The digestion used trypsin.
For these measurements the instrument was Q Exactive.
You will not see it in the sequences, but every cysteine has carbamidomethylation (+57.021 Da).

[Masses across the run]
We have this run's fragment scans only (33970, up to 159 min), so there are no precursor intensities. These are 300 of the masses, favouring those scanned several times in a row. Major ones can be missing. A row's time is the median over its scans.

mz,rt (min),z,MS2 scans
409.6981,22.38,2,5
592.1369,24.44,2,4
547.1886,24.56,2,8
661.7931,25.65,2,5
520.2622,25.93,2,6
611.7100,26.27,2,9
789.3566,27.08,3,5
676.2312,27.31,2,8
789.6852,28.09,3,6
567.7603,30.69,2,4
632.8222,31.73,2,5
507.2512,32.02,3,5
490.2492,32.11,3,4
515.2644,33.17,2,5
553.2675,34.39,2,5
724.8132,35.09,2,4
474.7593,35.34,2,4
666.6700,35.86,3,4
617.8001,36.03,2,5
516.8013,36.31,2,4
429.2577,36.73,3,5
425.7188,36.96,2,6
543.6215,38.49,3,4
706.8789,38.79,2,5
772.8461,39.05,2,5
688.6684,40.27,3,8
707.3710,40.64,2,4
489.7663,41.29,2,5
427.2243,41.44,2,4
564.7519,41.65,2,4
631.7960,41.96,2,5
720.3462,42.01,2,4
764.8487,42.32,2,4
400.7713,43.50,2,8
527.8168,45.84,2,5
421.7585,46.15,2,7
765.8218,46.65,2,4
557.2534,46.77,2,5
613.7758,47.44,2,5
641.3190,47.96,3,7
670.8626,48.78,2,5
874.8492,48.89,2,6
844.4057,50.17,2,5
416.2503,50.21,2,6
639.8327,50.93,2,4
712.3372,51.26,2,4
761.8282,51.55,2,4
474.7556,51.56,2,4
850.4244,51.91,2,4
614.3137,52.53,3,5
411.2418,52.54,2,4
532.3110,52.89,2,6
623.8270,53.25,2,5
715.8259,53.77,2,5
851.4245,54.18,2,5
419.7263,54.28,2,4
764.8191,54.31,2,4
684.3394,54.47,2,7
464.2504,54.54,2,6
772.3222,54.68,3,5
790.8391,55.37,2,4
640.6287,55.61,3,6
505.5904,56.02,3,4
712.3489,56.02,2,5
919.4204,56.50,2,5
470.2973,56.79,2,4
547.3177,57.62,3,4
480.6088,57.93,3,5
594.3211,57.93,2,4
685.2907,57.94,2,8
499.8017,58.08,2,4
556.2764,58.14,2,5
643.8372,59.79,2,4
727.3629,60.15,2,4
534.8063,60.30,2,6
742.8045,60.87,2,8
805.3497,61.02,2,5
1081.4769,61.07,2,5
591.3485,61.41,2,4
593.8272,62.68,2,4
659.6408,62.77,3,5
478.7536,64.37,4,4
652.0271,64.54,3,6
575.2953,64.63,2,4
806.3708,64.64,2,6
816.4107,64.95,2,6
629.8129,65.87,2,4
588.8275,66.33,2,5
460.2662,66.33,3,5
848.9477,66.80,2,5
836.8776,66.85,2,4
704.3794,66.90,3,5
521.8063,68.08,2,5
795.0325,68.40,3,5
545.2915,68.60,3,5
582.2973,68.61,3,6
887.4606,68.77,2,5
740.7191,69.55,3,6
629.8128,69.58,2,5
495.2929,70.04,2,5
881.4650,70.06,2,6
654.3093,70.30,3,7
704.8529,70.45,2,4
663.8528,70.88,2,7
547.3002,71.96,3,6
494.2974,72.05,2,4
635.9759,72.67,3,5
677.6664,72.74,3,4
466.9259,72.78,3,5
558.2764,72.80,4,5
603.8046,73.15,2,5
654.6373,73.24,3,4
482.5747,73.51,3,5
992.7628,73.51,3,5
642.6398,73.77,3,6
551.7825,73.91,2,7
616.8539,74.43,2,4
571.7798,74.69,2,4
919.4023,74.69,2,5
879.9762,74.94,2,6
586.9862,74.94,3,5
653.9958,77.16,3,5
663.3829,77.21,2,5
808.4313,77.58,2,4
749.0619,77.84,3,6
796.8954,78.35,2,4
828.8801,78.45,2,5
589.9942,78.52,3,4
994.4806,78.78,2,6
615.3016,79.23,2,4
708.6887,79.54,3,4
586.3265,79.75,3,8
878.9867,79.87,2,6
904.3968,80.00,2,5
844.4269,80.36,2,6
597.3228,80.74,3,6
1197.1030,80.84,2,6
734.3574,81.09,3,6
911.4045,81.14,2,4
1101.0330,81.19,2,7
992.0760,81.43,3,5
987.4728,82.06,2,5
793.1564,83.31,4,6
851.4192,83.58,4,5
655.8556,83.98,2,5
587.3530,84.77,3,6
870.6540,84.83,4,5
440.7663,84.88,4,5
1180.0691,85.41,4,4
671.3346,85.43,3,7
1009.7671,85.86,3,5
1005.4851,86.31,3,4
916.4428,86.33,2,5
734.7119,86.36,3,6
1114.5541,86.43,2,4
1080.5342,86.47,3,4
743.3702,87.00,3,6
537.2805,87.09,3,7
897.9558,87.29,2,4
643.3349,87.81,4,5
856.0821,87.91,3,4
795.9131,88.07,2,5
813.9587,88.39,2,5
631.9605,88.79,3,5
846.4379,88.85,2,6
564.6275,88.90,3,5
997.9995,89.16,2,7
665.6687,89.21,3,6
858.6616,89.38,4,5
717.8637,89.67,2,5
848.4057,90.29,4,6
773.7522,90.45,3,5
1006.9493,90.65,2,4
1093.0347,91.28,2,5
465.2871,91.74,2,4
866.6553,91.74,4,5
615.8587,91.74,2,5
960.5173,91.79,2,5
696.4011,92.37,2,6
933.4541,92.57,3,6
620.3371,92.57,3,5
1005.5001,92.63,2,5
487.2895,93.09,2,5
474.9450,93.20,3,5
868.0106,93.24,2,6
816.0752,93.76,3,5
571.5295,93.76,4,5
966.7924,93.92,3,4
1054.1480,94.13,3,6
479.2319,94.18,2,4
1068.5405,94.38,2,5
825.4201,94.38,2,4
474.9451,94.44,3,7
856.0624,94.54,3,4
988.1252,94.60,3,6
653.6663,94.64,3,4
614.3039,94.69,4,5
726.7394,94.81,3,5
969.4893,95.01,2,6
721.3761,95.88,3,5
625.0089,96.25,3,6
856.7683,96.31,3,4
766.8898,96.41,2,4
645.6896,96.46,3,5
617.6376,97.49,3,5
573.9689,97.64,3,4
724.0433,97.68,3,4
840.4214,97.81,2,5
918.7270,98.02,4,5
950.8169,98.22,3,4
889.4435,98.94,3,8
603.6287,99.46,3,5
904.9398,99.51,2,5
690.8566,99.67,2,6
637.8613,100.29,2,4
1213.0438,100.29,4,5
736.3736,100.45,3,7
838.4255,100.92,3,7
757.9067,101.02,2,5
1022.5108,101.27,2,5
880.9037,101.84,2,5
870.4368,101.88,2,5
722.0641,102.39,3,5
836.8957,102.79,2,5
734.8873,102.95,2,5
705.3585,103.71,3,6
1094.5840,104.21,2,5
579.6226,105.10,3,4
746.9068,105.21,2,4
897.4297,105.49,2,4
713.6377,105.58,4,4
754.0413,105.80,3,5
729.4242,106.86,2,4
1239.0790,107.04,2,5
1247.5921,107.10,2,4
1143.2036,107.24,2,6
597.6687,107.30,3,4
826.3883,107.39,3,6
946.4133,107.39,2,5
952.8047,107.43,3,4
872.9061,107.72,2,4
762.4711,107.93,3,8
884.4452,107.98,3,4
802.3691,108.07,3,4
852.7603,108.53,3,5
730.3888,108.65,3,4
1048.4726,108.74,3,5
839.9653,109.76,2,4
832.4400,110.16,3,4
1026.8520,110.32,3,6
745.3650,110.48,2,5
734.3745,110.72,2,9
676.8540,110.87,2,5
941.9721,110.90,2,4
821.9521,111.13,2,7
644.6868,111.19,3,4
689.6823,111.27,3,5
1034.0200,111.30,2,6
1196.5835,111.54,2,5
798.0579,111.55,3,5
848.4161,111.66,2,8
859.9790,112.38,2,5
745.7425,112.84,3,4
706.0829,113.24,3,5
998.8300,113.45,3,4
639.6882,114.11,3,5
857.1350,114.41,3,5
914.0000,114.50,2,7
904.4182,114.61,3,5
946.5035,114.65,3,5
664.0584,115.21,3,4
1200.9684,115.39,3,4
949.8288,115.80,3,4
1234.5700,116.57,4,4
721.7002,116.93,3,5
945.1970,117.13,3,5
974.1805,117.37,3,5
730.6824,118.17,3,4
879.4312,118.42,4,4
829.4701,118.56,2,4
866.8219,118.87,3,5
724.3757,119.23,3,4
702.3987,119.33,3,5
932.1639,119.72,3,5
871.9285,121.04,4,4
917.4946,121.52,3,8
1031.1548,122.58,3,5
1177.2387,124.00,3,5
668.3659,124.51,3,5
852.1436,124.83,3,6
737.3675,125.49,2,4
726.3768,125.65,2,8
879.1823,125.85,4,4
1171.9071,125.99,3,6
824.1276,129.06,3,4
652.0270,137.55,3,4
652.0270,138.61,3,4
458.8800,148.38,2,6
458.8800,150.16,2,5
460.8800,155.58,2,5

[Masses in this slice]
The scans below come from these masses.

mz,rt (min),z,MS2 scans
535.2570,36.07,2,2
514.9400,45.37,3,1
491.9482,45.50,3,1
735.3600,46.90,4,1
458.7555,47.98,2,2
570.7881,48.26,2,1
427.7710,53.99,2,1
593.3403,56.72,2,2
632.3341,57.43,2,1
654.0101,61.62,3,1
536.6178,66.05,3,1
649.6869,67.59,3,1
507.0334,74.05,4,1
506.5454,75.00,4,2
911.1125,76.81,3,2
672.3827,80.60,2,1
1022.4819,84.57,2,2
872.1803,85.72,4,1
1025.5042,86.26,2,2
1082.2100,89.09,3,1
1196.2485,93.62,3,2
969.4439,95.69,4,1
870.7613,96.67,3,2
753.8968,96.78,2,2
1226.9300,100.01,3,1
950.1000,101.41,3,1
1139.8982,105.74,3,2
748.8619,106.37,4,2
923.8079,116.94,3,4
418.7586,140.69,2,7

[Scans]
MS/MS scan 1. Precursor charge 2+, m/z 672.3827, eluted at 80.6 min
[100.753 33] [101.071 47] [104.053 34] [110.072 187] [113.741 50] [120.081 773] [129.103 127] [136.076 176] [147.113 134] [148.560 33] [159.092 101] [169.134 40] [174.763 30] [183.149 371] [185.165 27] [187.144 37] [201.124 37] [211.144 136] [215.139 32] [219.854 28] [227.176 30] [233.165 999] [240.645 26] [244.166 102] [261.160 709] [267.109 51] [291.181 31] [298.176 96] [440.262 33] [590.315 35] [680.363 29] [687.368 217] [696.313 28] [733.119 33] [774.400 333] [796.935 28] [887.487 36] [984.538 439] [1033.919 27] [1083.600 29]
Putative peptide: FIVPISPLGDASK [99%]
Peaks accounted for:
[100.753 33](?) [101.071 47](?) [104.053 34](?) [110.072 187](?) [113.741 50](?) [120.081 773](F immonium) [129.103 127](y1-H2O) [136.076 176](?) [147.113 134](y1) [148.560 33](?) [159.092 101](?) [169.134 40](?) [174.763 30](?) [183.149 371](PI-CO internal) [185.165 27](?) [187.144 37](?) [201.124 37](IS internal) [211.144 136](PI internal) [215.139 32](?) [219.854 28](?) [227.176 30](?) [233.165 999](a2) [240.645 26](?) [244.166 102](?) [261.160 709](b2) [267.109 51](?) [291.181 31](?) [298.176 96](PIS internal) [440.262 33](?) [590.315 35](y6) [680.363 29](?) [687.368 217](y7) [696.313 28](?) [733.119 33](?) [774.400 333](y8) [796.935 28](?) [887.487 36](y9) [984.538 439](y10) [1033.919 27](?) [1083.600 29](y11)

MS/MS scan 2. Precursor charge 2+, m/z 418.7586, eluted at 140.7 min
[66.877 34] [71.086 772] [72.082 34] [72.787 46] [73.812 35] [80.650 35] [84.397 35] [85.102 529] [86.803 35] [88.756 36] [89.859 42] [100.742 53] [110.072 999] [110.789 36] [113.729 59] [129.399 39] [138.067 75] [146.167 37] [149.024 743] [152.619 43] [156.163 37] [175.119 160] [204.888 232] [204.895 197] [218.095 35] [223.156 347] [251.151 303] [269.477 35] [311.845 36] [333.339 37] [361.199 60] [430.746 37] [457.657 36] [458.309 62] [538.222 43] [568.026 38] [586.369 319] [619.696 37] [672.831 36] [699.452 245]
Putative peptide: no confident match

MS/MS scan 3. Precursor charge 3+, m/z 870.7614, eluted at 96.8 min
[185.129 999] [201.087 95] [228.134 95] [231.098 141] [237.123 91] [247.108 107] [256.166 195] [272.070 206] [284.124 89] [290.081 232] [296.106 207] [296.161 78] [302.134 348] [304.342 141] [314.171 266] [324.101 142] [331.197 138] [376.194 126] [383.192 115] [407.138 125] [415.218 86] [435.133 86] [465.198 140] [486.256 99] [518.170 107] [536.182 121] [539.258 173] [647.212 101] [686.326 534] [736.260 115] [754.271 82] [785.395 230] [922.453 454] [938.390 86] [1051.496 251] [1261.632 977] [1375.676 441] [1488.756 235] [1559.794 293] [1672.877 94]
Putative peptide: AIECYTEAIALNPLEHVFYSNR [99%]
Peaks accounted for:
[185.129 999](b2) [201.087 95](EA internal) [228.134 95](LN internal) [231.098 141](TE internal) [237.123 91](?) [247.108 107](?) [256.166 195](AIA internal) [272.070 206](EC-H2O internal) [284.124 89](TEA-H2O internal) [290.081 232](EC internal) [296.106 207](CY-CO internal) [296.161 78](b3-H2O) [302.134 348](TEA internal) [304.342 141](?) [314.171 266](b3) [324.101 142](CY internal) [331.197 138](?) [376.194 126](y3) [383.192 115](?) [407.138 125](?) [415.218 86](TEAI internal) [435.133 86](?) [465.198 140](YTEA internal) [486.256 99](?) [518.170 107](?) [536.182 121](?) [539.258 173](y4) [647.212 101](?) [686.326 534](y5) [736.260 115](?) [754.271 82](?) [785.395 230](y6) [922.453 454](y7) [938.390 86](b8) [1051.496 251](?) [1261.632 977](y10) [1375.676 441](y11) [1488.756 235](y12) [1559.794 293](?) [1672.877 94](y14)

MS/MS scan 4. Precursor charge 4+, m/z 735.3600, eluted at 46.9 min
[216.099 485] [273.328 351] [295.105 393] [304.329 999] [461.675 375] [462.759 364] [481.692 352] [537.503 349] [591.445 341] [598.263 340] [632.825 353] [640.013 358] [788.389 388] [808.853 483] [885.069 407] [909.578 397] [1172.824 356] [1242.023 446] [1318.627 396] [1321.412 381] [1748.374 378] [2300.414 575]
Putative peptide: unassigned

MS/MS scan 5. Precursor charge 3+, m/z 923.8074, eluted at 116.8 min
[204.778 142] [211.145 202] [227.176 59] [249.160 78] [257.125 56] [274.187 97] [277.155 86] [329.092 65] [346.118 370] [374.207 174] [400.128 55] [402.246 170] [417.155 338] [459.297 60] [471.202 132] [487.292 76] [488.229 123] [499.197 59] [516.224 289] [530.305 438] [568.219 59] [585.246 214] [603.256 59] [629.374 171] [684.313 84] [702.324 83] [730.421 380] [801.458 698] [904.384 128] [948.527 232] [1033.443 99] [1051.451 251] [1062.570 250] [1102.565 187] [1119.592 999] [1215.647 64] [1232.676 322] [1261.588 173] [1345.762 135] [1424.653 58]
Putative peptide: unassigned

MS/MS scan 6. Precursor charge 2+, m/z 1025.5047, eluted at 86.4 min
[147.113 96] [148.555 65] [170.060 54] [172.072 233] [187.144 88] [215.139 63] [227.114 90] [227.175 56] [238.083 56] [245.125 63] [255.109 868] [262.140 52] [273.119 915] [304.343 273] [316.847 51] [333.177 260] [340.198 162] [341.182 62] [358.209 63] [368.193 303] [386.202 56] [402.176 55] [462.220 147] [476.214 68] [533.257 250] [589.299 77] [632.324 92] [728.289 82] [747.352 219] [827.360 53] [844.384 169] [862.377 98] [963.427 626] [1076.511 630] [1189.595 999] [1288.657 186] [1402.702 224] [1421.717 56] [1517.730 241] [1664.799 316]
Putative peptide: GNTIFDNVIITDDVKEADA [99%]
Peaks accounted for:
[147.113 96](?) [148.555 65](?) [170.060 54](?) [172.072 233](b2) [187.144 88](TI-CO internal) [215.139 63](TI internal) [227.114 90](?) [227.175 56](II internal) [238.083 56](?) [245.125 63](a3) [255.109 868](b3-H2O) [262.140 52](?) [273.119 915](b3) [304.343 273](?) [316.847 51](?) [333.177 260](?) [340.198 162](?) [341.182 62](?) [358.209 63](a4) [368.193 303](b4-H2O) [386.202 56](b4) [402.176 55](?) [462.220 147](?) [476.214 68](FDNV internal) [533.257 250](y5) [589.299 77](?) [632.324 92](y6) [728.289 82](?) [747.352 219](y7) [827.360 53](?) [844.384 169](b8-NH3) [862.377 98](y8) [963.427 626](y9) [1076.511 630](y10) [1189.595 999](y11) [1288.657 186](y12) [1402.702 224](y13) [1421.717 56](?) [1517.730 241](?) [1664.799 316](y15)

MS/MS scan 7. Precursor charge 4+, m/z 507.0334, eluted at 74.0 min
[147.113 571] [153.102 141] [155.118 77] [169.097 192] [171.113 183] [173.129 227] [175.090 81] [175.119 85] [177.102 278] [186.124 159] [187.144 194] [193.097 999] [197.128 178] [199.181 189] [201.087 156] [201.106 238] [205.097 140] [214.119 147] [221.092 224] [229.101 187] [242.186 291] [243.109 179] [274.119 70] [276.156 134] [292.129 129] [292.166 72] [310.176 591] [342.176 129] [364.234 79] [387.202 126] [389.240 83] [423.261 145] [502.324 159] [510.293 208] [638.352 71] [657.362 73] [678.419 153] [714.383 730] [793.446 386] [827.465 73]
Putative peptide: LKAEEGKPMLTIGFSIYK [90%]
Peaks accounted for:
[147.113 571](y1) [153.102 141](?) [155.118 77](?) [169.097 192](?) [171.113 183](?) [173.129 227](?) [175.090 81](?) [175.119 85](?) [177.102 278](?) [186.124 159](?) [187.144 194](?) [193.097 999](?) [197.128 178](?) [199.181 189](?) [201.087 156](?) [201.106 238](?) [205.097 140](?) [214.119 147](?) [221.092 224](?) [229.101 187](?) [242.186 291](b2) [243.109 179](?) [274.119 70](GFS-H2O internal) [276.156 134](?) [292.129 129](GFS internal) [292.166 72](y2-H2O) [310.176 591](y2) [342.176 129](?) [364.234 79](?) [387.202 126](?) [389.240 83](?) [423.261 145](y3) [502.324 159](?) [510.293 208](y4) [638.352 71](?) [657.362 73](y5) [678.419 153](?) [714.383 730](y6) [793.446 386](?) [827.465 73](y7)

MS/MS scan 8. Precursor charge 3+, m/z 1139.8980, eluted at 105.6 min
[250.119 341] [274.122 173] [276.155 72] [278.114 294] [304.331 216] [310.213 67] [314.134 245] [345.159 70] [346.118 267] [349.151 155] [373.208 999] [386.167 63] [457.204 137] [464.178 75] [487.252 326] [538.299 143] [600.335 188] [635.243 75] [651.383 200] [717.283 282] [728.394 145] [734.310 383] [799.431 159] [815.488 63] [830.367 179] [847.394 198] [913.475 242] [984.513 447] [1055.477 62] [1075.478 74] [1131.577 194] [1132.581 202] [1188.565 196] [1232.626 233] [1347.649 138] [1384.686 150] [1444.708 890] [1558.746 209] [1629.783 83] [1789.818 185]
Putative peptide: NYADGNVIGGNILTIICANPDTFANAQLNPEK [99%]
Peaks accounted for:
[250.119 341](a2) [274.122 173](IC internal) [276.155 72](y2) [278.114 294](b2) [304.331 216](?) [310.213 67](?) [314.134 245](PDT internal) [345.159 70](ICA internal) [346.118 267](CAN internal) [349.151 155](b3) [373.208 999](y3) [386.167 63](DGNV internal) [457.204 137](?) [464.178 75](b4) [487.252 326](y4) [538.299 143](?) [600.335 188](y5) [635.243 75](b6) [651.383 200](?) [717.283 282](b7-NH3) [728.394 145](y6) [734.310 383](b7) [799.431 159](y7) [815.488 63](?) [830.367 179](b8-NH3) [847.394 198](b8) [913.475 242](y8) [984.513 447](y9) [1055.477 62](?) [1075.478 74](b11) [1131.577 194](y10) [1132.581 202](y10 M+1) [1188.565 196](b12) [1232.626 233](y11) [1347.649 138](y12) [1384.686 150](b14-H2O) [1444.708 890](y13) [1558.746 209](y14) [1629.783 83](y15) [1789.818 185](y16)

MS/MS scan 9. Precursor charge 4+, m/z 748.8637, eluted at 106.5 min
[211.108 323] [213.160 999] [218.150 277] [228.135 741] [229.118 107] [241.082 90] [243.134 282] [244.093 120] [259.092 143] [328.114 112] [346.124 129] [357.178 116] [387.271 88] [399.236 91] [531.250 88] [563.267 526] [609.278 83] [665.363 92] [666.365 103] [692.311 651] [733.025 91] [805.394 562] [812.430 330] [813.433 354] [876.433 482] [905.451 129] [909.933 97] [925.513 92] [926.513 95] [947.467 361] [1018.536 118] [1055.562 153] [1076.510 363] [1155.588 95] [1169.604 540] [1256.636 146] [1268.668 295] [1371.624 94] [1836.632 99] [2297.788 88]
Putative peptide: RLEM(+15.99)EKDELQSALEEVEAALESEEAK [90%]
Peaks accounted for:
[211.108 323](?) [213.160 999](?) [218.150 277](y2) [228.135 741](?) [229.118 107](?) [241.082 90](?) [243.134 282](?) [244.093 120](?) [259.092 143](?) [328.114 112](ESE-H2O internal) [346.124 129](ESE internal) [357.178 116](?) [387.271 88](?) [399.236 91](b3) [531.250 88](?) [563.267 526](y5) [609.278 83](?) [665.363 92](?) [666.365 103](?) [692.311 651](y6) [733.025 91](?) [805.394 562](y7) [812.430 330](?) [813.433 354](?) [876.433 482](y8) [905.451 129](?) [909.933 97](?) [925.513 92](?) [926.513 95](?) [947.467 361](y9) [1018.536 118](?) [1055.562 153](?) [1076.510 363](y10) [1155.588 95](?) [1169.604 540](?) [1256.636 146](?) [1268.668 295](?) [1371.624 94](?) [1836.632 99](?) [2297.788 88](?)
Another precursor seems to contribute: INVNEIFYDLVR (2+), giving 228.14 b2; 387.27 y3; 665.36 y5; 812.43 y6; 925.51 y7

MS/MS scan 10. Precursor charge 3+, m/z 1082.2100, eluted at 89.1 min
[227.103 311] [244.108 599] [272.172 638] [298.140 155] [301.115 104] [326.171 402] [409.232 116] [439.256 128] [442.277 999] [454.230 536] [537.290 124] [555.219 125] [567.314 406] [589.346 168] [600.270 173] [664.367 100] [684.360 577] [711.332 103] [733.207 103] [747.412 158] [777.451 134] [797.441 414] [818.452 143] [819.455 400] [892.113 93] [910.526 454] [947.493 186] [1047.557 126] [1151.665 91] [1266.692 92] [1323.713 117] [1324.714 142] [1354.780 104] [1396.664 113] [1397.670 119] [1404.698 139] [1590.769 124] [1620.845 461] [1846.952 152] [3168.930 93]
Putative peptide: IPDLQPIEMETEPEPAEGDQIIIFQHPR selected as M+2 [99%]
Peaks accounted for:
[227.103 311](EP internal) [244.108 599](?) [272.172 638](y2) [298.140 155](EPA internal) [301.115 104](GDQ internal) [326.171 402](b3) [409.232 116](y3) [439.256 128](b4) [442.277 999](?) [454.230 536](PDLQ internal) [537.290 124](y4) [555.219 125](?) [567.314 406](b5) [589.346 168](?) [600.270 173](PIEME internal) [664.367 100](b6) [684.360 577](y5) [711.332 103](?) [733.207 103](?) [747.412 158](?) [777.451 134](b7) [797.441 414](y6) [818.452 143](?) [819.455 400](?) [892.113 93](?) [910.526 454](y7) [947.493 186](?) [1047.557 126](?) [1151.665 91](y9) [1266.692 92](y10) [1323.713 117](y11) [1324.714 142](y11 M+1) [1354.780 104](?) [1396.664 113](b12) [1397.670 119](b12 M+1) [1404.698 139](?) [1590.769 124](?) [1620.845 461](y14) [1846.952 152](y16) [3168.930 93](?)

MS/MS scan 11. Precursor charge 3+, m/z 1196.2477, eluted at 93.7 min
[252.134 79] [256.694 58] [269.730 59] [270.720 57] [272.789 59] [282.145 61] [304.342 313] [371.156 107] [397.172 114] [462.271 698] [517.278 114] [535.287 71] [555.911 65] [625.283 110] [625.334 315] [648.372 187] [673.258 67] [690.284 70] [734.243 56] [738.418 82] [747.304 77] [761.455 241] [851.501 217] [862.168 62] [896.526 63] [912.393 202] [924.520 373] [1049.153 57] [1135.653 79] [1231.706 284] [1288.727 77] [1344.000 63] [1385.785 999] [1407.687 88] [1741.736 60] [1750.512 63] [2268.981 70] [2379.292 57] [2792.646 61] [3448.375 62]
Putative peptide: AFNNGGEGPPSDEVSAETIEAEPGPPSVIIYPFAK [90%]
Peaks accounted for:
[252.134 79](GPP internal) [256.694 58](?) [269.730 59](?) [270.720 57](?) [272.789 59](?) [282.145 61](PPS internal) [304.342 313](?) [371.156 107](?) [397.172 114](PPSD internal) [462.271 698](y4) [517.278 114](?) [535.287 71](PGPPSV internal) [555.911 65](?) [625.283 110](PPSDEV internal) [625.334 315](y5) [648.372 187](?) [673.258 67](b7-NH3) [690.284 70](b7) [734.243 56](?) [738.418 82](y6) [747.304 77](b8) [761.455 241](?) [851.501 217](y7) [862.168 62](?) [896.526 63](?) [912.393 202](?) [924.520 373](?) [1049.153 57](?) [1135.653 79](?) [1231.706 284](y11) [1288.727 77](y12) [1344.000 63](?) [1385.785 999](y13) [1407.687 88](?) [1741.736 60](b18-H2O) [1750.512 63](?) [2268.981 70](?) [2379.292 57](?) [2792.646 61](?) [3448.375 62](?)

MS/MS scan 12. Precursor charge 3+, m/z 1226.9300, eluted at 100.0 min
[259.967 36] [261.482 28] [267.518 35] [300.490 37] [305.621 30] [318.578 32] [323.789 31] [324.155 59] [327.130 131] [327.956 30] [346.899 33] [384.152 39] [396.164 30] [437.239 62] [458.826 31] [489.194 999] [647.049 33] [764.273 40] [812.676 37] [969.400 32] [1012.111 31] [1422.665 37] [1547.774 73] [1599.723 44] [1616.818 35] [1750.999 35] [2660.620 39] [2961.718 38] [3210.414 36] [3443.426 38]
Putative peptide: GEDGEFEPVVIAPLSTPPELPDVMKPQDSIPGGDGS selected as M+2 [60%]
Peaks accounted for:
[259.967 36](?) [261.482 28](?) [267.518 35](?) [300.490 37](?) [305.621 30](?) [318.578 32](?) [323.789 31](?) [324.155 59](PPE internal) [327.130 131](PGGD internal) [327.956 30](?) [346.899 33](?) [384.152 39](PGGDG internal) [396.164 30](?) [437.239 62](PPEL internal) [458.826 31](?) [489.194 999](y6) [647.049 33](?) [764.273 40](b7) [812.676 37](?) [969.400 32](?) [1012.111 31](?) [1422.665 37](?) [1547.774 73](?) [1599.723 44](y16) [1616.818 35](?) [1750.999 35](?) [2660.620 39](?) [2961.718 38](?) [3210.414 36](?) [3443.426 38](?)

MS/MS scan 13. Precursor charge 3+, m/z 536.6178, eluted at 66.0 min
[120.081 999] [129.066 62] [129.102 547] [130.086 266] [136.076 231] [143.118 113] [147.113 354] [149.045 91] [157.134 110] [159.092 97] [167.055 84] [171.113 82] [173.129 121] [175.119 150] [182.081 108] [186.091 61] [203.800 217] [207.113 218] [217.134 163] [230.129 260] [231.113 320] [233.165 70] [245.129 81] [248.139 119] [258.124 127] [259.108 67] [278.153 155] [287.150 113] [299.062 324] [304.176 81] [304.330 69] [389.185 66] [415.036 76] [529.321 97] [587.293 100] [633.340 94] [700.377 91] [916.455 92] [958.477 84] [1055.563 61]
Putative peptide: QFLFRPADVQQMK [90%]
Peaks accounted for:
[120.081 999](F immonium) [129.066 62](?) [129.102 547](y1-H2O) [130.086 266](y1-NH3) [136.076 231](?) [143.118 113](?) [147.113 354](y1) [149.045 91](?) [157.134 110](?) [159.092 97](?) [167.055 84](?) [171.113 82](?) [173.129 121](?) [175.119 150](?) [182.081 108](?) [186.091 61](?) [203.800 217](?) [207.113 218](?) [217.134 163](?) [230.129 260](?) [231.113 320](?) [233.165 70](?) [245.129 81](?) [248.139 119](a2) [258.124 127](b2-H2O) [259.108 67](b2-NH3) [278.153 155](y2) [287.150 113](?) [299.062 324](?) [304.176 81](?) [304.330 69](?) [389.185 66](y3-NH3) [415.036 76](?) [529.321 97](?) [587.293 100](?) [633.340 94](y5) [700.377 91](?) [916.455 92](y8) [958.477 84](b8-NH3) [1055.563 61](?)

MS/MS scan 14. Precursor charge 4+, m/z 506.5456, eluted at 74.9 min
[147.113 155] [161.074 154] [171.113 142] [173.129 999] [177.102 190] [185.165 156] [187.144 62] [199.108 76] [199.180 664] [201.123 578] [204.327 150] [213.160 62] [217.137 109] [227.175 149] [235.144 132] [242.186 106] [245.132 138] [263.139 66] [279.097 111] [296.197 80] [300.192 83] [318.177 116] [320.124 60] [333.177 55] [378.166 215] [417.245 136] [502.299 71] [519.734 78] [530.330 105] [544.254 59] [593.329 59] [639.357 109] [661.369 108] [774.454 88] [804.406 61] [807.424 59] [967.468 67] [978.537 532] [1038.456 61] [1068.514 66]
Putative peptide: LLSLVYDIKPELHQNLK [90%]
Peaks accounted for:
[147.113 155](y1) [161.074 154](?) [171.113 142](?) [173.129 999](?) [177.102 190](?) [185.165 156](?) [187.144 62](?) [199.108 76](?) [199.180 664](a2) [201.123 578](?) [204.327 150](?) [213.160 62](?) [217.137 109](?) [227.175 149](b2) [235.144 132](?) [242.186 106](y2-H2O) [245.132 138](?) [263.139 66](?) [279.097 111](?) [296.197 80](b3-H2O) [300.192 83](SLV internal) [318.177 116](?) [320.124 60](?) [333.177 55](?) [378.166 215](VYD internal) [417.245 136](?) [502.299 71](y4) [519.734 78](?) [530.330 105](?) [544.254 59](?) [593.329 59](?) [639.357 109](y5) [661.369 108](?) [774.454 88](?) [804.406 61](?) [807.424 59](?) [967.468 67](?) [978.537 532](y8) [1038.456 61](?) [1068.514 66](?)

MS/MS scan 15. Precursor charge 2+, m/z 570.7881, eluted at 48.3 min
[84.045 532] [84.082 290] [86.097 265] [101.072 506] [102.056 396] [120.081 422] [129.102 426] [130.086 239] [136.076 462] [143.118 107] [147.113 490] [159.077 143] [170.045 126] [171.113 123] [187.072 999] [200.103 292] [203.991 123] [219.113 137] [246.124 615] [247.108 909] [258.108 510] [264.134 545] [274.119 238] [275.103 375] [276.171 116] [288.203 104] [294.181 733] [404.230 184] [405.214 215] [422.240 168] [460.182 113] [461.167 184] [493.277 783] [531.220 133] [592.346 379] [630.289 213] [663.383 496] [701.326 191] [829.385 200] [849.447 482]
Putative peptide: QYGEAVAQFK [99%]
Peaks accounted for:
[84.045 532](E-H2O immonium) [84.082 290](K-NH3 immonium) [86.097 265](?) [101.072 506](a1) [102.056 396](E immonium) [120.081 422](F immonium) [129.102 426](y1-H2O) [130.086 239](y1-NH3) [136.076 462](Y immonium) [143.118 107](AV-CO internal) [147.113 490](y1) [159.077 143](GE-CO internal) [170.045 126](?) [171.113 123](AV internal) [187.072 999](GE internal) [200.103 292](AQ internal) [203.991 123](?) [219.113 137](?) [246.124 615](?) [247.108 909](?) [258.108 510](GEA internal) [264.134 545](a2) [274.119 238](b2-H2O) [275.103 375](b2-NH3) [276.171 116](y2-H2O) [288.203 104](?) [294.181 733](y2) [404.230 184](y3-H2O) [405.214 215](y3-NH3) [422.240 168](y3) [460.182 113](b4-H2O) [461.167 184](b4-NH3) [493.277 783](y4) [531.220 133](b5-H2O) [592.346 379](y5) [630.289 213](b6-H2O) [663.383 496](y6) [701.326 191](b7-H2O) [829.385 200](b8-H2O) [849.447 482](y8)

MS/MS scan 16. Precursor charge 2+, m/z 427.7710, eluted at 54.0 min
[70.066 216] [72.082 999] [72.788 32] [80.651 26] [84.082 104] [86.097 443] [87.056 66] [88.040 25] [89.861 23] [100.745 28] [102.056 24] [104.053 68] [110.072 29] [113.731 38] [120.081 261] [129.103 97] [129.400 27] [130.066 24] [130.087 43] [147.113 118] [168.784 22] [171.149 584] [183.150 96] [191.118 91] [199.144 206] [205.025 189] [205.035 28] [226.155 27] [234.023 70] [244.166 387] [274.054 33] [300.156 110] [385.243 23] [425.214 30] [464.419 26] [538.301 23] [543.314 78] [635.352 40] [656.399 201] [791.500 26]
Putative peptide: VVIADLPK [98%]
Peaks accounted for:
[70.066 216](P immonium) [72.082 999](V immonium) [72.788 32](?) [80.651 26](?) [84.082 104](K-NH3 immonium) [86.097 443](L/I immonium) [87.056 66](?) [88.040 25](D immonium) [89.861 23](?) [100.745 28](?) [102.056 24](?) [104.053 68](?) [110.072 29](?) [113.731 38](?) [120.081 261](?) [129.103 97](y1-H2O) [129.400 27](?) [130.066 24](?) [130.087 43](y1-NH3) [147.113 118](y1) [168.784 22](?) [171.149 584](a2) [183.150 96](?) [191.118 91](?) [199.144 206](b2) [205.025 189](?) [205.035 28](?) [226.155 27](y2-H2O) [234.023 70](?) [244.166 387](y2) [274.054 33](?) [300.156 110](IAD internal) [385.243 23](?) [425.214 30](?) [464.419 26](?) [538.301 23](?) [543.314 78](y5) [635.352 40](?) [656.399 201](y6) [791.500 26](?)

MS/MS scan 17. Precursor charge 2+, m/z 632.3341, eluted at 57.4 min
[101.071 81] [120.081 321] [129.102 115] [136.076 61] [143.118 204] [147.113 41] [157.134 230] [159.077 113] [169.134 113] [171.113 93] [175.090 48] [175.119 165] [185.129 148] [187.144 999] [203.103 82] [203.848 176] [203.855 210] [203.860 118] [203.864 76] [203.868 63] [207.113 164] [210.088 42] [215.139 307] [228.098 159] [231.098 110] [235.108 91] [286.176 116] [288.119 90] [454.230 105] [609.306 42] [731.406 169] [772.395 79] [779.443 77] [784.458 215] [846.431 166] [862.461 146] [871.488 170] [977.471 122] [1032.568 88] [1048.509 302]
Putative peptide: ASSFSPVQEIAK [90%]
Peaks accounted for:
[101.071 81](Q immonium) [120.081 321](F immonium) [129.102 115](y1-H2O) [136.076 61](?) [143.118 204](?) [147.113 41](y1) [157.134 230](?) [159.077 113](b2) [169.134 113](?) [171.113 93](?) [175.090 48](?) [175.119 165](?) [185.129 148](?) [187.144 999](?) [203.103 82](?) [203.848 176](?) [203.855 210](?) [203.860 118](?) [203.864 76](?) [203.868 63](?) [207.113 164](?) [210.088 42](?) [215.139 307](?) [228.098 159](b3-H2O) [231.098 110](?) [235.108 91](?) [286.176 116](?) [288.119 90](?) [454.230 105](?) [609.306 42](?) [731.406 169](?) [772.395 79](?) [779.443 77](?) [784.458 215](y7) [846.431 166](?) [862.461 146](?) [871.488 170](y8) [977.471 122](?) [1032.568 88](?) [1048.509 302](?)

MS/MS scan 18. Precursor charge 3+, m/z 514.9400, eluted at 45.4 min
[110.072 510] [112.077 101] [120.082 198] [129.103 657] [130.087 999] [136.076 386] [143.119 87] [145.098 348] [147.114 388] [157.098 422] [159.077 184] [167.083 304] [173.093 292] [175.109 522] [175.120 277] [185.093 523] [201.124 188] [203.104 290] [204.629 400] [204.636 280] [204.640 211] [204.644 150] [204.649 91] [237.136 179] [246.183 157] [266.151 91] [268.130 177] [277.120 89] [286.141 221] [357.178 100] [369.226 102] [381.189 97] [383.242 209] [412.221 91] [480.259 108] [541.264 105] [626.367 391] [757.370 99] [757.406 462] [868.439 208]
Putative peptide: TTTAPSVQMGSVHVK [90%]
Peaks accounted for:
[110.072 510](H immonium) [112.077 101](?) [120.082 198](?) [129.103 657](y1-H2O) [130.087 999](y1-NH3) [136.076 386](?) [143.119 87](?) [145.098 348](TA-CO internal) [147.114 388](y1) [157.098 422](?) [159.077 184](?) [167.083 304](?) [173.093 292](TA internal) [175.109 522](a2) [175.120 277](?) [185.093 523](b2-H2O) [201.124 188](?) [203.104 290](b2) [204.629 400](?) [204.636 280](?) [204.640 211](?) [204.644 150](?) [204.649 91](?) [237.136 179](VH internal) [246.183 157](y2) [266.151 91](?) [268.130 177](?) [277.120 89](?) [286.141 221](b3-H2O) [357.178 100](b4-H2O) [369.226 102](?) [381.189 97](GSVH internal) [383.242 209](y3) [412.221 91](PSVQ internal) [480.259 108](?) [541.264 105](b6-H2O) [626.367 391](y6) [757.370 99](?) [757.406 462](y7) [868.439 208](y8-NH3)

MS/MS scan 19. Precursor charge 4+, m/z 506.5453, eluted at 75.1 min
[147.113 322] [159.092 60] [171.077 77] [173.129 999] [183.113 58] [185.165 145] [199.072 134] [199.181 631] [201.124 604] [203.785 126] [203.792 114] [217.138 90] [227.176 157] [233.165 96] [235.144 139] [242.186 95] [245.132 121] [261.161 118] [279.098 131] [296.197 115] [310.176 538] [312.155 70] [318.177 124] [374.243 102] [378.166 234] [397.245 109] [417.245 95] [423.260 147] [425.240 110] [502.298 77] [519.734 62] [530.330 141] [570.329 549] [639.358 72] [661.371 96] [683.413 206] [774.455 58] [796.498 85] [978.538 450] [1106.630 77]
The same precursor as scan 14 and at about the same time. The peaks in common include scan 14's b2, y1, y4, y5 and y8.
Putative peptide: LLSLVYDIKPELHQNLK [90%]
Peaks accounted for:
[147.113 322](y1) [159.092 60](?) [171.077 77](?) [173.129 999](?) [183.113 58](?) [185.165 145](?) [199.072 134](?) [199.181 631](a2) [201.124 604](?) [203.785 126](?) [203.792 114](?) [217.138 90](?) [227.176 157](b2) [233.165 96](?) [235.144 139](?) [242.186 95](y2-H2O) [245.132 121](?) [261.161 118](?) [279.098 131](?) [296.197 115](b3-H2O) [310.176 538](?) [312.155 70](?) [318.177 124](?) [374.243 102](y3) [378.166 234](VYD internal) [397.245 109](?) [417.245 95](?) [423.260 147](?) [425.240 110](?) [502.298 77](y4) [519.734 62](?) [530.330 141](?) [570.329 549](?) [639.358 72](y5) [661.371 96](?) [683.413 206](?) [774.455 58](?) [796.498 85](?) [978.538 450](y8) [1106.630 77](y9)

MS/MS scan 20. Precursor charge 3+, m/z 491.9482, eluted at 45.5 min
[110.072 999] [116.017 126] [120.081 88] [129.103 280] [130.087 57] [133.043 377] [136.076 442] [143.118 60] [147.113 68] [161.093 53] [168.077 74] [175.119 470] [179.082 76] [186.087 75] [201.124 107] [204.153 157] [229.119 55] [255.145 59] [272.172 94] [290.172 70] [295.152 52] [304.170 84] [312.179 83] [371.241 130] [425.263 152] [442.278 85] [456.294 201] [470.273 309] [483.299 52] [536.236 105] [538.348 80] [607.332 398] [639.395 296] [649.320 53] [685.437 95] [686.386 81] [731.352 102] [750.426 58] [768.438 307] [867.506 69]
Putative peptide: DRVVHVETLIHR [99%]
Peaks accounted for:
[110.072 999](H immonium) [116.017 126](?) [120.081 88](?) [129.103 280](?) [130.087 57](?) [133.043 377](?) [136.076 442](?) [143.118 60](?) [147.113 68](?) [161.093 53](?) [168.077 74](?) [175.119 470](y1) [179.082 76](?) [186.087 75](?) [201.124 107](VE-CO internal) [204.153 157](?) [229.119 55](VE internal) [255.145 59](?) [272.172 94](?) [290.172 70](?) [295.152 52](y2-NH3) [304.170 84](b5²⁺) [312.179 83](y2) [371.241 130](?) [425.263 152](y3) [442.278 85](a4) [456.294 201](?) [470.273 309](b4) [483.299 52](?) [536.236 105](?) [538.348 80](y4) [607.332 398](b5) [639.395 296](y5) [649.320 53](?) [685.437 95](?) [686.386 81](?) [731.352 102](?) [750.426 58](y6-H2O) [768.438 307](y6) [867.506 69](y7)
Another precursor seems to contribute: KYEDICPSTHNMDVPR (4+), giving 272.17 y2; 371.24 y3; 536.24 b4; 649.32 b5; 731.35 y6

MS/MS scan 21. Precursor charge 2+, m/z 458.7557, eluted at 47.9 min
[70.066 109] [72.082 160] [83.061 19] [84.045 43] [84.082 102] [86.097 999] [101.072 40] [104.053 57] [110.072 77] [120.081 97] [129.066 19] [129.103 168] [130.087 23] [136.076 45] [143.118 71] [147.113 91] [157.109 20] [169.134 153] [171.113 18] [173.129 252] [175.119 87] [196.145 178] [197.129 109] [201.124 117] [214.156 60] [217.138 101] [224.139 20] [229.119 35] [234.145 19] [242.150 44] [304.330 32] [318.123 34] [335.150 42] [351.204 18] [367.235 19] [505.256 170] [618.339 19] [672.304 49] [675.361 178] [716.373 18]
Putative peptide: QLGLAVCR [99%]
Peaks accounted for:
[70.066 109](?) [72.082 160](V immonium) [83.061 19](?) [84.045 43](Q-NH3 immonium) [84.082 102](?) [86.097 999](L/I immonium) [101.072 40](a1) [104.053 57](?) [110.072 77](?) [120.081 97](?) [129.066 19](?) [129.103 168](?) [130.087 23](?) [136.076 45](?) [143.118 71](LG-CO internal) [147.113 91](?) [157.109 20](y1-H2O) [169.134 153](?) [171.113 18](LG internal) [173.129 252](?) [175.119 87](y1) [196.145 178](?) [197.129 109](?) [201.124 117](?) [214.156 60](a2) [217.138 101](?) [224.139 20](b2-H2O) [229.119 35](?) [234.145 19](?) [242.150 44](b2) [304.330 32](?) [318.123 34](y2-NH3) [335.150 42](y2) [351.204 18](?) [367.235 19](?) [505.256 170](y4) [618.339 19](y5) [672.304 49](?) [675.361 178](y6) [716.373 18](?)

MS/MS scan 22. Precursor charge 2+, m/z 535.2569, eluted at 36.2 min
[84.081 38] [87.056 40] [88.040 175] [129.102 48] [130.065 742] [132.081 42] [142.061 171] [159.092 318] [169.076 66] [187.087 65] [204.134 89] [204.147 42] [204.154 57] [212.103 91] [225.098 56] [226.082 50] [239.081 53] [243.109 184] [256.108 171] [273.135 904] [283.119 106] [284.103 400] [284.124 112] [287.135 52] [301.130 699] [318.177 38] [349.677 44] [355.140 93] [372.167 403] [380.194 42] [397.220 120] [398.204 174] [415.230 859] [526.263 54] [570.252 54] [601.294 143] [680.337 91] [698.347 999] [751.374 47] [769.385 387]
Putative peptide: NWAPGEPNGK [99%]
Peaks accounted for:
[84.081 38](K-NH3 immonium) [87.056 40](a1) [88.040 175](?) [129.102 48](y1-H2O) [130.065 742](?) [132.081 42](?) [142.061 171](?) [159.092 318](W immonium) [169.076 66](?) [187.087 65](?) [204.134 89](y2) [204.147 42](?) [204.154 57](?) [212.103 91](PN internal) [225.098 56](?) [226.082 50](?) [239.081 53](?) [243.109 184](?) [256.108 171](?) [273.135 904](a2) [283.119 106](b2-H2O) [284.103 400](b2-NH3) [284.124 112](PGE internal) [287.135 52](?) [301.130 699](b2) [318.177 38](y3) [349.677 44](y7²⁺) [355.140 93](b3-NH3) [372.167 403](b3) [380.194 42](?) [397.220 120](y4-H2O) [398.204 174](y4-NH3) [415.230 859](y4) [526.263 54](y5-H2O) [570.252 54](?) [601.294 143](y6) [680.337 91](y7-H2O) [698.347 999](y7) [751.374 47](y8-H2O) [769.385 387](y8)

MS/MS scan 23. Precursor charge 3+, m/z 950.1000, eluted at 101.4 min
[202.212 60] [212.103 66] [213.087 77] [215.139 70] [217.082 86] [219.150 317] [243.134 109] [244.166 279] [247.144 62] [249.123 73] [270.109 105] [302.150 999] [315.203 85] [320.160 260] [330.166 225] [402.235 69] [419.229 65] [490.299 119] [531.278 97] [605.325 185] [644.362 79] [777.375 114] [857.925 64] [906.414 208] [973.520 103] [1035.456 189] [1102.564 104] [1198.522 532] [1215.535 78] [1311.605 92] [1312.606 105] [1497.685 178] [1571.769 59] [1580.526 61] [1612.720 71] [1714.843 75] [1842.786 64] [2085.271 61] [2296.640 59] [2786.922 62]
Putative peptide: ATFVSELEQTEDWLYEEGDDQSKK selected as M+1 [95%]
Peaks accounted for:
[202.212 60](?) [212.103 66](?) [213.087 77](?) [215.139 70](EL-CO internal) [217.082 86](SE internal) [219.150 317](FV-CO internal) [243.134 109](EL internal) [244.166 279](?) [247.144 62](FV internal) [249.123 73](TF internal) [270.109 105](?) [302.150 999](b3-H2O) [315.203 85](?) [320.160 260](b3) [330.166 225](SEL internal) [402.235 69](?) [419.229 65](b4) [490.299 119](y4) [531.278 97](?) [605.325 185](y5) [644.362 79](?) [777.375 114](y7) [857.925 64](?) [906.414 208](y8) [973.520 103](?) [1035.456 189](y9) [1102.564 104](?) [1198.522 532](y10) [1215.535 78](?) [1311.605 92](y11) [1312.606 105](y11 M+1) [1497.685 178](y12) [1571.769 59](?) [1580.526 61](?) [1612.720 71](y13) [1714.843 75](?) [1842.786 64](y15) [2085.271 61](?) [2296.640 59](?) [2786.922 62](?)

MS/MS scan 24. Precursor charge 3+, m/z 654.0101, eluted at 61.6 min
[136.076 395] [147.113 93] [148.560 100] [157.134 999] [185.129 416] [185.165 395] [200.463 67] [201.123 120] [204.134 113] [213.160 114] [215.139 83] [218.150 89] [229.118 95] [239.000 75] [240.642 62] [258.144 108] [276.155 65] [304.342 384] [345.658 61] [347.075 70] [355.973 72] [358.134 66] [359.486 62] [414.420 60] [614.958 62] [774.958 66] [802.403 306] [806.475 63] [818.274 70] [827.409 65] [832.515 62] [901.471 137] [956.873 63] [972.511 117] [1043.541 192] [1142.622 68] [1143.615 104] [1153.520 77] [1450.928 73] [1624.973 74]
Putative peptide: ALDNQLYVAAVSPARDEK [90%]
Peaks accounted for:
[136.076 395](Y immonium) [147.113 93](y1) [148.560 100](?) [157.134 999](a2) [185.129 416](b2) [185.165 395](?) [200.463 67](?) [201.123 120](LD-CO internal) [204.134 113](?) [213.160 114](?) [215.139 83](?) [218.150 89](?) [229.118 95](LD internal) [239.000 75](?) [240.642 62](?) [258.144 108](y2-H2O) [276.155 65](y2) [304.342 384](?) [345.658 61](?) [347.075 70](?) [355.973 72](?) [358.134 66](DNQ internal) [359.486 62](?) [414.420 60](?) [614.958 62](?) [774.958 66](?) [802.403 306](y7) [806.475 63](?) [818.274 70](?) [827.409 65](?) [832.515 62](?) [901.471 137](y8) [956.873 63](?) [972.511 117](y9) [1043.541 192](y10) [1142.622 68](y11) [1143.615 104](?) [1153.520 77](?) [1450.928 73](?) [1624.973 74](?)

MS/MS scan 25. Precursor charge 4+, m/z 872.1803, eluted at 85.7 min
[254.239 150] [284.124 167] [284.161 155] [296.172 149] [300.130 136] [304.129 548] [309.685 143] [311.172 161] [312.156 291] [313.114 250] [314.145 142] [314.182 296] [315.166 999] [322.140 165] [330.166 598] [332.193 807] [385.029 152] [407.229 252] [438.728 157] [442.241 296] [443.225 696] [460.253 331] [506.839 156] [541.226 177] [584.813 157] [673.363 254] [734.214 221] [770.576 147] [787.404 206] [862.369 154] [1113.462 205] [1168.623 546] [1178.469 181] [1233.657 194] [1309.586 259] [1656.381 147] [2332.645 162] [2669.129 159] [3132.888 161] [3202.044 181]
Putative peptide: DLTNNAFYYRTYNDMTIRVAYLNNVQQGK [60%]
Peaks accounted for:
[254.239 150](?) [284.124 167](?) [284.161 155](?) [296.172 149](?) [300.130 136](NNA internal) [304.129 548](?) [309.685 143](?) [311.172 161](?) [312.156 291](b3-H2O) [313.114 250](?) [314.145 142](QQG internal) [314.182 296](y3-H2O) [315.166 999](y3-NH3) [322.140 165](?) [330.166 598](b3) [332.193 807](y3) [385.029 152](?) [407.229 252](?) [438.728 157](?) [442.241 296](y4-H2O) [443.225 696](y4-NH3) [460.253 331](y4) [506.839 156](?) [541.226 177](b5-NH3) [584.813 157](?) [673.363 254](y6) [734.214 221](?) [770.576 147](?) [787.404 206](y7) [862.369 154](?) [1113.462 205](?) [1168.623 546](?) [1178.469 181](?) [1233.657 194](y11) [1309.586 259](?) [1656.381 147](?) [2332.645 162](?) [2669.129 159](?) [3132.888 161](?) [3202.044 181](?)

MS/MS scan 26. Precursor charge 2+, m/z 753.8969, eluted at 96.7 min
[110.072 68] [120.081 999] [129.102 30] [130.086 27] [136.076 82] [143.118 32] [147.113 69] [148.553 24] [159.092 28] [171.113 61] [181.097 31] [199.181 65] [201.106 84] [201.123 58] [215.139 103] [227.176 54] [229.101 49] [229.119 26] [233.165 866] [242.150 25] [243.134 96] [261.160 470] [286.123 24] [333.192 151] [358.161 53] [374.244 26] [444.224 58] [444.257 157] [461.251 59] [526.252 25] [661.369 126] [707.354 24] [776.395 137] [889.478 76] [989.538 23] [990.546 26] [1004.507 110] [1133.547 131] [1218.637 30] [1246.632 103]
Putative peptide: FLLEDIDSLQWK [99%]
Peaks accounted for:
[110.072 68](?) [120.081 999](F immonium) [129.102 30](y1-H2O) [130.086 27](y1-NH3) [136.076 82](?) [143.118 32](?) [147.113 69](y1) [148.553 24](?) [159.092 28](W immonium) [171.113 61](?) [181.097 31](?) [199.181 65](LL-CO internal) [201.106 84](?) [201.123 58](SL internal) [215.139 103](LE-CO internal) [227.176 54](LL internal) [229.101 49](?) [229.119 26](DI internal) [233.165 866](a2) [242.150 25](LQ internal) [243.134 96](LE internal) [261.160 470](b2) [286.123 24](?) [333.192 151](y2) [358.161 53](LED internal) [374.244 26](b3) [444.224 58](y3-NH3) [444.257 157](?) [461.251 59](y3) [526.252 25](?) [661.369 126](y5) [707.354 24](?) [776.395 137](y6) [889.478 76](y7) [989.538 23](?) [990.546 26](?) [1004.507 110](y8) [1133.547 131](y9) [1218.637 30](?) [1246.632 103](y10)

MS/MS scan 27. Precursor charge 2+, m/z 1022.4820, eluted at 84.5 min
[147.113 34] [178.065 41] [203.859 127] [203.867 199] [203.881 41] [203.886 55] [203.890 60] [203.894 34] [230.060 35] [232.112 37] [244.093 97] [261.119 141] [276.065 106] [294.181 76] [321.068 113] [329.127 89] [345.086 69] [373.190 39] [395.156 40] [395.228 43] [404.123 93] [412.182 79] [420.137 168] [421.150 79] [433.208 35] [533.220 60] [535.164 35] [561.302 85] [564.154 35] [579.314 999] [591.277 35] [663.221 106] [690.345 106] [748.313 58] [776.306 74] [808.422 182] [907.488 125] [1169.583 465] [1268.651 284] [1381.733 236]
Putative peptide: GADCCVLVFDVTQPSTFK [99%]
Peaks accounted for:
[147.113 34](y1) [178.065 41](?) [203.859 127](?) [203.867 199](?) [203.881 41](?) [203.886 55](?) [203.890 60](?) [203.894 34](?) [230.060 35](?) [232.112 37](?) [244.093 97](b3) [261.119 141](?) [276.065 106](DC internal) [294.181 76](y2) [321.068 113](CC internal) [329.127 89](?) [345.086 69](?) [373.190 39](CVL internal) [395.156 40](?) [395.228 43](y3) [404.123 93](b4) [412.182 79](?) [420.137 168](CCV internal) [421.150 79](?) [433.208 35](PSTF internal) [533.220 60](CCVL internal) [535.164 35](DCCV internal) [561.302 85](y5-H2O) [564.154 35](b5) [579.314 999](y5) [591.277 35](?) [663.221 106](b6) [690.345 106](y6-NH3) [748.313 58](a7) [776.306 74](b7) [808.422 182](y7) [907.488 125](y8) [1169.583 465](y10) [1268.651 284](y11) [1381.733 236](y12)

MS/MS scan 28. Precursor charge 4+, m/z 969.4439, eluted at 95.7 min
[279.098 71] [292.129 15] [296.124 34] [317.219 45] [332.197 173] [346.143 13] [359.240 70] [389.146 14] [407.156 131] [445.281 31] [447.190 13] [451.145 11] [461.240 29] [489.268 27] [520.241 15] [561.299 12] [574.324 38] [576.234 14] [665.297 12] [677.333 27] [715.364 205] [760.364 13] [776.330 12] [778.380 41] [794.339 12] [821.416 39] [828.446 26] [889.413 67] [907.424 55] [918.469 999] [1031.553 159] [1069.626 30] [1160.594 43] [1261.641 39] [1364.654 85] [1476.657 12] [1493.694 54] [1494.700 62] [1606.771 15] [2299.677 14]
Putative peptide: DYQLTNIDDGYLCLMDDGGDMREDLKIPEGDLGK [60%]
Peaks accounted for:
[279.098 71](b2) [292.129 15](?) [296.124 34](?) [317.219 45](y3) [332.197 173](?) [346.143 13](?) [359.240 70](?) [389.146 14](b3-H2O) [407.156 131](b3) [445.281 31](?) [447.190 13](?) [451.145 11](DDGY internal) [461.240 29](?) [489.268 27](y5) [520.241 15](b4) [561.299 12](?) [574.324 38](?) [576.234 14](?) [665.297 12](?) [677.333 27](?) [715.364 205](y7) [760.364 13](?) [776.330 12](?) [778.380 41](?) [794.339 12](?) [821.416 39](?) [828.446 26](y8) [889.413 67](?) [907.424 55](?) [918.469 999](?) [1031.553 159](?) [1069.626 30](y10) [1160.594 43](?) [1261.641 39](?) [1364.654 85](?) [1476.657 12](?) [1493.694 54](?) [1494.700 62](?) [1606.771 15](?) [2299.677 14](?)

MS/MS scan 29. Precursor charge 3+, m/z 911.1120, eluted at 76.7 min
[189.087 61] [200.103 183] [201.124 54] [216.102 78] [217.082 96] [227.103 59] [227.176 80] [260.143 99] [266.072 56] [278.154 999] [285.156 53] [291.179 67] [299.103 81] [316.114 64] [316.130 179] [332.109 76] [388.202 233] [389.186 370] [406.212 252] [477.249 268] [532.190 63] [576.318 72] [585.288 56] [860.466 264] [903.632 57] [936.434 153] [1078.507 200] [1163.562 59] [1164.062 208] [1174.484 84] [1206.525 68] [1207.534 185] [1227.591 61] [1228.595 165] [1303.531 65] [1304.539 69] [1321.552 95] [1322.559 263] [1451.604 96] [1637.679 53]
Putative peptide: TDDEAVEREEEAIRLDGLNVAQMK [90%]
Peaks accounted for:
[189.087 61](a2) [200.103 183](AQ internal) [201.124 54](?) [216.102 78](?) [217.082 96](b2) [227.103 59](?) [227.176 80](?) [260.143 99](y2-H2O) [266.072 56](?) [278.154 999](y2) [285.156 53](GLN internal) [291.179 67](?) [299.103 81](?) [316.114 64](DEA internal) [316.130 179](?) [332.109 76](b3) [388.202 233](y3-H2O) [389.186 370](y3-NH3) [406.212 252](y3) [477.249 268](y4) [532.190 63](b5) [576.318 72](y5) [585.288 56](?) [860.466 264](y8) [903.632 57](?) [936.434 153](b16²⁺) [1078.507 200](b19²⁺) [1163.562 59](b21²⁺) [1164.062 208](?) [1174.484 84](b10) [1206.525 68](?) [1207.534 185](?) [1227.591 61](b22²⁺) [1228.595 165](?) [1303.531 65](b11) [1304.539 69](b11 M+1) [1321.552 95](?) [1322.559 263](?) [1451.604 96](?) [1637.679 53](?)

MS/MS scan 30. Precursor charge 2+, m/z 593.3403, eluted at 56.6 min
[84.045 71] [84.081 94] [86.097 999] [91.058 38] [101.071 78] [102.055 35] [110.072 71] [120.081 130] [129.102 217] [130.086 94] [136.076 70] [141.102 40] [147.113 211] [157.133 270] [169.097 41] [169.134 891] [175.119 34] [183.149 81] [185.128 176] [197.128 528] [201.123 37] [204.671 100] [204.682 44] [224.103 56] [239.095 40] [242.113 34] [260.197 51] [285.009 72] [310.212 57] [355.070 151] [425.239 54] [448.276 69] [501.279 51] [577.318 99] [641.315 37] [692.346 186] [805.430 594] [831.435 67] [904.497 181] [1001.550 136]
Putative peptide: IAPVLDESTIK [99%]
Peaks accounted for:
[84.045 71](E-H2O immonium) [84.081 94](K-NH3 immonium) [86.097 999](L/I immonium) [91.058 38](?) [101.071 78](?) [102.055 35](E immonium) [110.072 71](?) [120.081 130](?) [129.102 217](y1-H2O) [130.086 94](y1-NH3) [136.076 70](?) [141.102 40](AP-CO internal) [147.113 211](y1) [157.133 270](a2) [169.097 41](AP internal) [169.134 891](PV-CO internal) [175.119 34](?) [183.149 81](?) [185.128 176](b2) [197.128 528](PV internal) [201.123 37](?) [204.671 100](?) [204.682 44](?) [224.103 56](?) [239.095 40](?) [242.113 34](?) [260.197 51](y2) [285.009 72](?) [310.212 57](PVL internal) [355.070 151](?) [425.239 54](PVLD internal) [448.276 69](y4) [501.279 51](y9²⁺) [577.318 99](y5) [641.315 37](PVLDES internal) [692.346 186](y6) [805.430 594](y7) [831.435 67](?) [904.497 181](y8) [1001.550 136](y9)

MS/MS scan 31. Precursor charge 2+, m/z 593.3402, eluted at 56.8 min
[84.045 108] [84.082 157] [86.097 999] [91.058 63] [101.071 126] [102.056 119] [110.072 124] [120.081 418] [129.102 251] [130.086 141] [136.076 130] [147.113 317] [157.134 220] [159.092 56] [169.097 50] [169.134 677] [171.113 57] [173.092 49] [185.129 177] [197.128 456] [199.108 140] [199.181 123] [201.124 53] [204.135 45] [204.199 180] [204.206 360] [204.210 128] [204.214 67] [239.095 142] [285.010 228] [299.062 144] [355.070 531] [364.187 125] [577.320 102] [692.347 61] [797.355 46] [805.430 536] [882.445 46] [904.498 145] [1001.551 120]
The same precursor as scan 30 and at about the same time. Recurring here: scan 30's b2, y1, y5, y6, y7, y8 and y9.
Putative peptide: IAPVLDESTIK [99%]
Peaks accounted for:
[84.045 108](E-H2O immonium) [84.082 157](K-NH3 immonium) [86.097 999](L/I immonium) [91.058 63](?) [101.071 126](?) [102.056 119](E immonium) [110.072 124](?) [120.081 418](?) [129.102 251](y1-H2O) [130.086 141](y1-NH3) [136.076 130](?) [147.113 317](y1) [157.134 220](a2) [159.092 56](?) [169.097 50](?) [169.134 677](?) [171.113 57](?) [173.092 49](?) [185.129 177](b2) [197.128 456](?) [199.108 140](?) [199.181 123](?) [201.124 53](?) [204.135 45](?) [204.199 180](?) [204.206 360](?) [204.210 128](?) [204.214 67](?) [239.095 142](?) [285.010 228](?) [299.062 144](?) [355.070 531](?) [364.187 125](?) [577.320 102](y5) [692.347 61](y6) [797.355 46](?) [805.430 536](y7) [882.445 46](?) [904.498 145](y8) [1001.551 120](y9)

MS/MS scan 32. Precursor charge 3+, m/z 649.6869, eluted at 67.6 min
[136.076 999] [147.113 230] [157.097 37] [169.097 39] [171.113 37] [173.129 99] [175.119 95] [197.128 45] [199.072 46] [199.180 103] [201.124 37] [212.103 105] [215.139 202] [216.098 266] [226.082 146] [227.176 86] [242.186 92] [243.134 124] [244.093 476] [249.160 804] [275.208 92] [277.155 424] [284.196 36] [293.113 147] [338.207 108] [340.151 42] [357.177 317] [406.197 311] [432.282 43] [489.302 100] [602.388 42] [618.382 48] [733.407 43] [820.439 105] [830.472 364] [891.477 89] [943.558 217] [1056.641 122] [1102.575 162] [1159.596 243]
Putative peptide: LYEILGVGPNASDTEIKK [99%]
Peaks accounted for:
[136.076 999](Y immonium) [147.113 230](y1) [157.097 37](GV internal) [169.097 39](?) [171.113 37](LG internal) [173.129 99](?) [175.119 95](?) [197.128 45](?) [199.072 46](?) [199.180 103](IL-CO internal) [201.124 37](?) [212.103 105](PN internal) [215.139 202](EI-CO internal) [216.098 266](?) [226.082 146](?) [227.176 86](IL internal) [242.186 92](IK internal) [243.134 124](EI internal) [244.093 476](?) [249.160 804](a2) [275.208 92](y2) [277.155 424](b2) [284.196 36](ILG internal) [293.113 147](YE internal) [338.207 108](?) [340.151 42](?) [357.177 317](?) [406.197 311](b3) [432.282 43](?) [489.302 100](?) [602.388 42](?) [618.382 48](y5) [733.407 43](y6) [820.439 105](y7) [830.472 364](?) [891.477 89](y8) [943.558 217](?) [1056.641 122](?) [1102.575 162](y10) [1159.596 243](y11)

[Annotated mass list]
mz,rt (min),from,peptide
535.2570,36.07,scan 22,NWAPGEPNGK
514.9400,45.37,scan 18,TTTAPSVQMGSVHVK
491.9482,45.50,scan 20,DRVVHVETLIHR
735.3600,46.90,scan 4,unknown
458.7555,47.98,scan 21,QLGLAVCR
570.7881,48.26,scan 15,QYGEAVAQFK
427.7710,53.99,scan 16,VVIADLPK
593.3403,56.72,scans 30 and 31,IAPVLDESTIK
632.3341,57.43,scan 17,ASSFSPVQEIAK
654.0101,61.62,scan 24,ALDNQLYVAAVSPARDEK
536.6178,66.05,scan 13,QFLFRPADVQQMK
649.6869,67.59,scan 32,LYEILGVGPNASDTEIKK
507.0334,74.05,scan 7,LKAEEGKPMLTIGFSIYK
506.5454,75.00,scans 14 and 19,LLSLVYDIKPELHQNLK
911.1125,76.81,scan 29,TDDEAVEREEEAIRLDGLNVAQMK
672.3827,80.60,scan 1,FIVPISPLGDASK
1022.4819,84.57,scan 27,GADCCVLVFDVTQPSTFK
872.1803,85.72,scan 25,DLTNNAFYYRTYNDMTIRVAYLNNVQQGK (uncertain)
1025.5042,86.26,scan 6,GNTIFDNVIITDDVKEADA
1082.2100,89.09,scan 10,IPDLQPIEMETEPEPAEGDQIIIFQHPR selected as M+2
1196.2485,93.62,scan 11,AFNNGGEGPPSDEVSAETIEAEPGPPSVIIYPFAK
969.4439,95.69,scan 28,DYQLTNIDDGYLCLMDDGGDMREDLKIPEGDLGK (uncertain)
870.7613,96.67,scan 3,AIECYTEAIALNPLEHVFYSNR
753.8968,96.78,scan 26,FLLEDIDSLQWK
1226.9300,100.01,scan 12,GEDGEFEPVVIAPLSTPPELPDVMKPQDSIPGGDGS selected as M+2 (uncertain)
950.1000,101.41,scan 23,ATFVSELEQTEDWLYEEGDDQSKK selected as M+1
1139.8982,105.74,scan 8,NYADGNVIGGNILTIICANPDTFANAQLNPEK
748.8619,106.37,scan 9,RLEM(+15.99)EKDELQSALEEVEAALESEEAK
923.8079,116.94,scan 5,unknown
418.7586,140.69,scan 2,unknown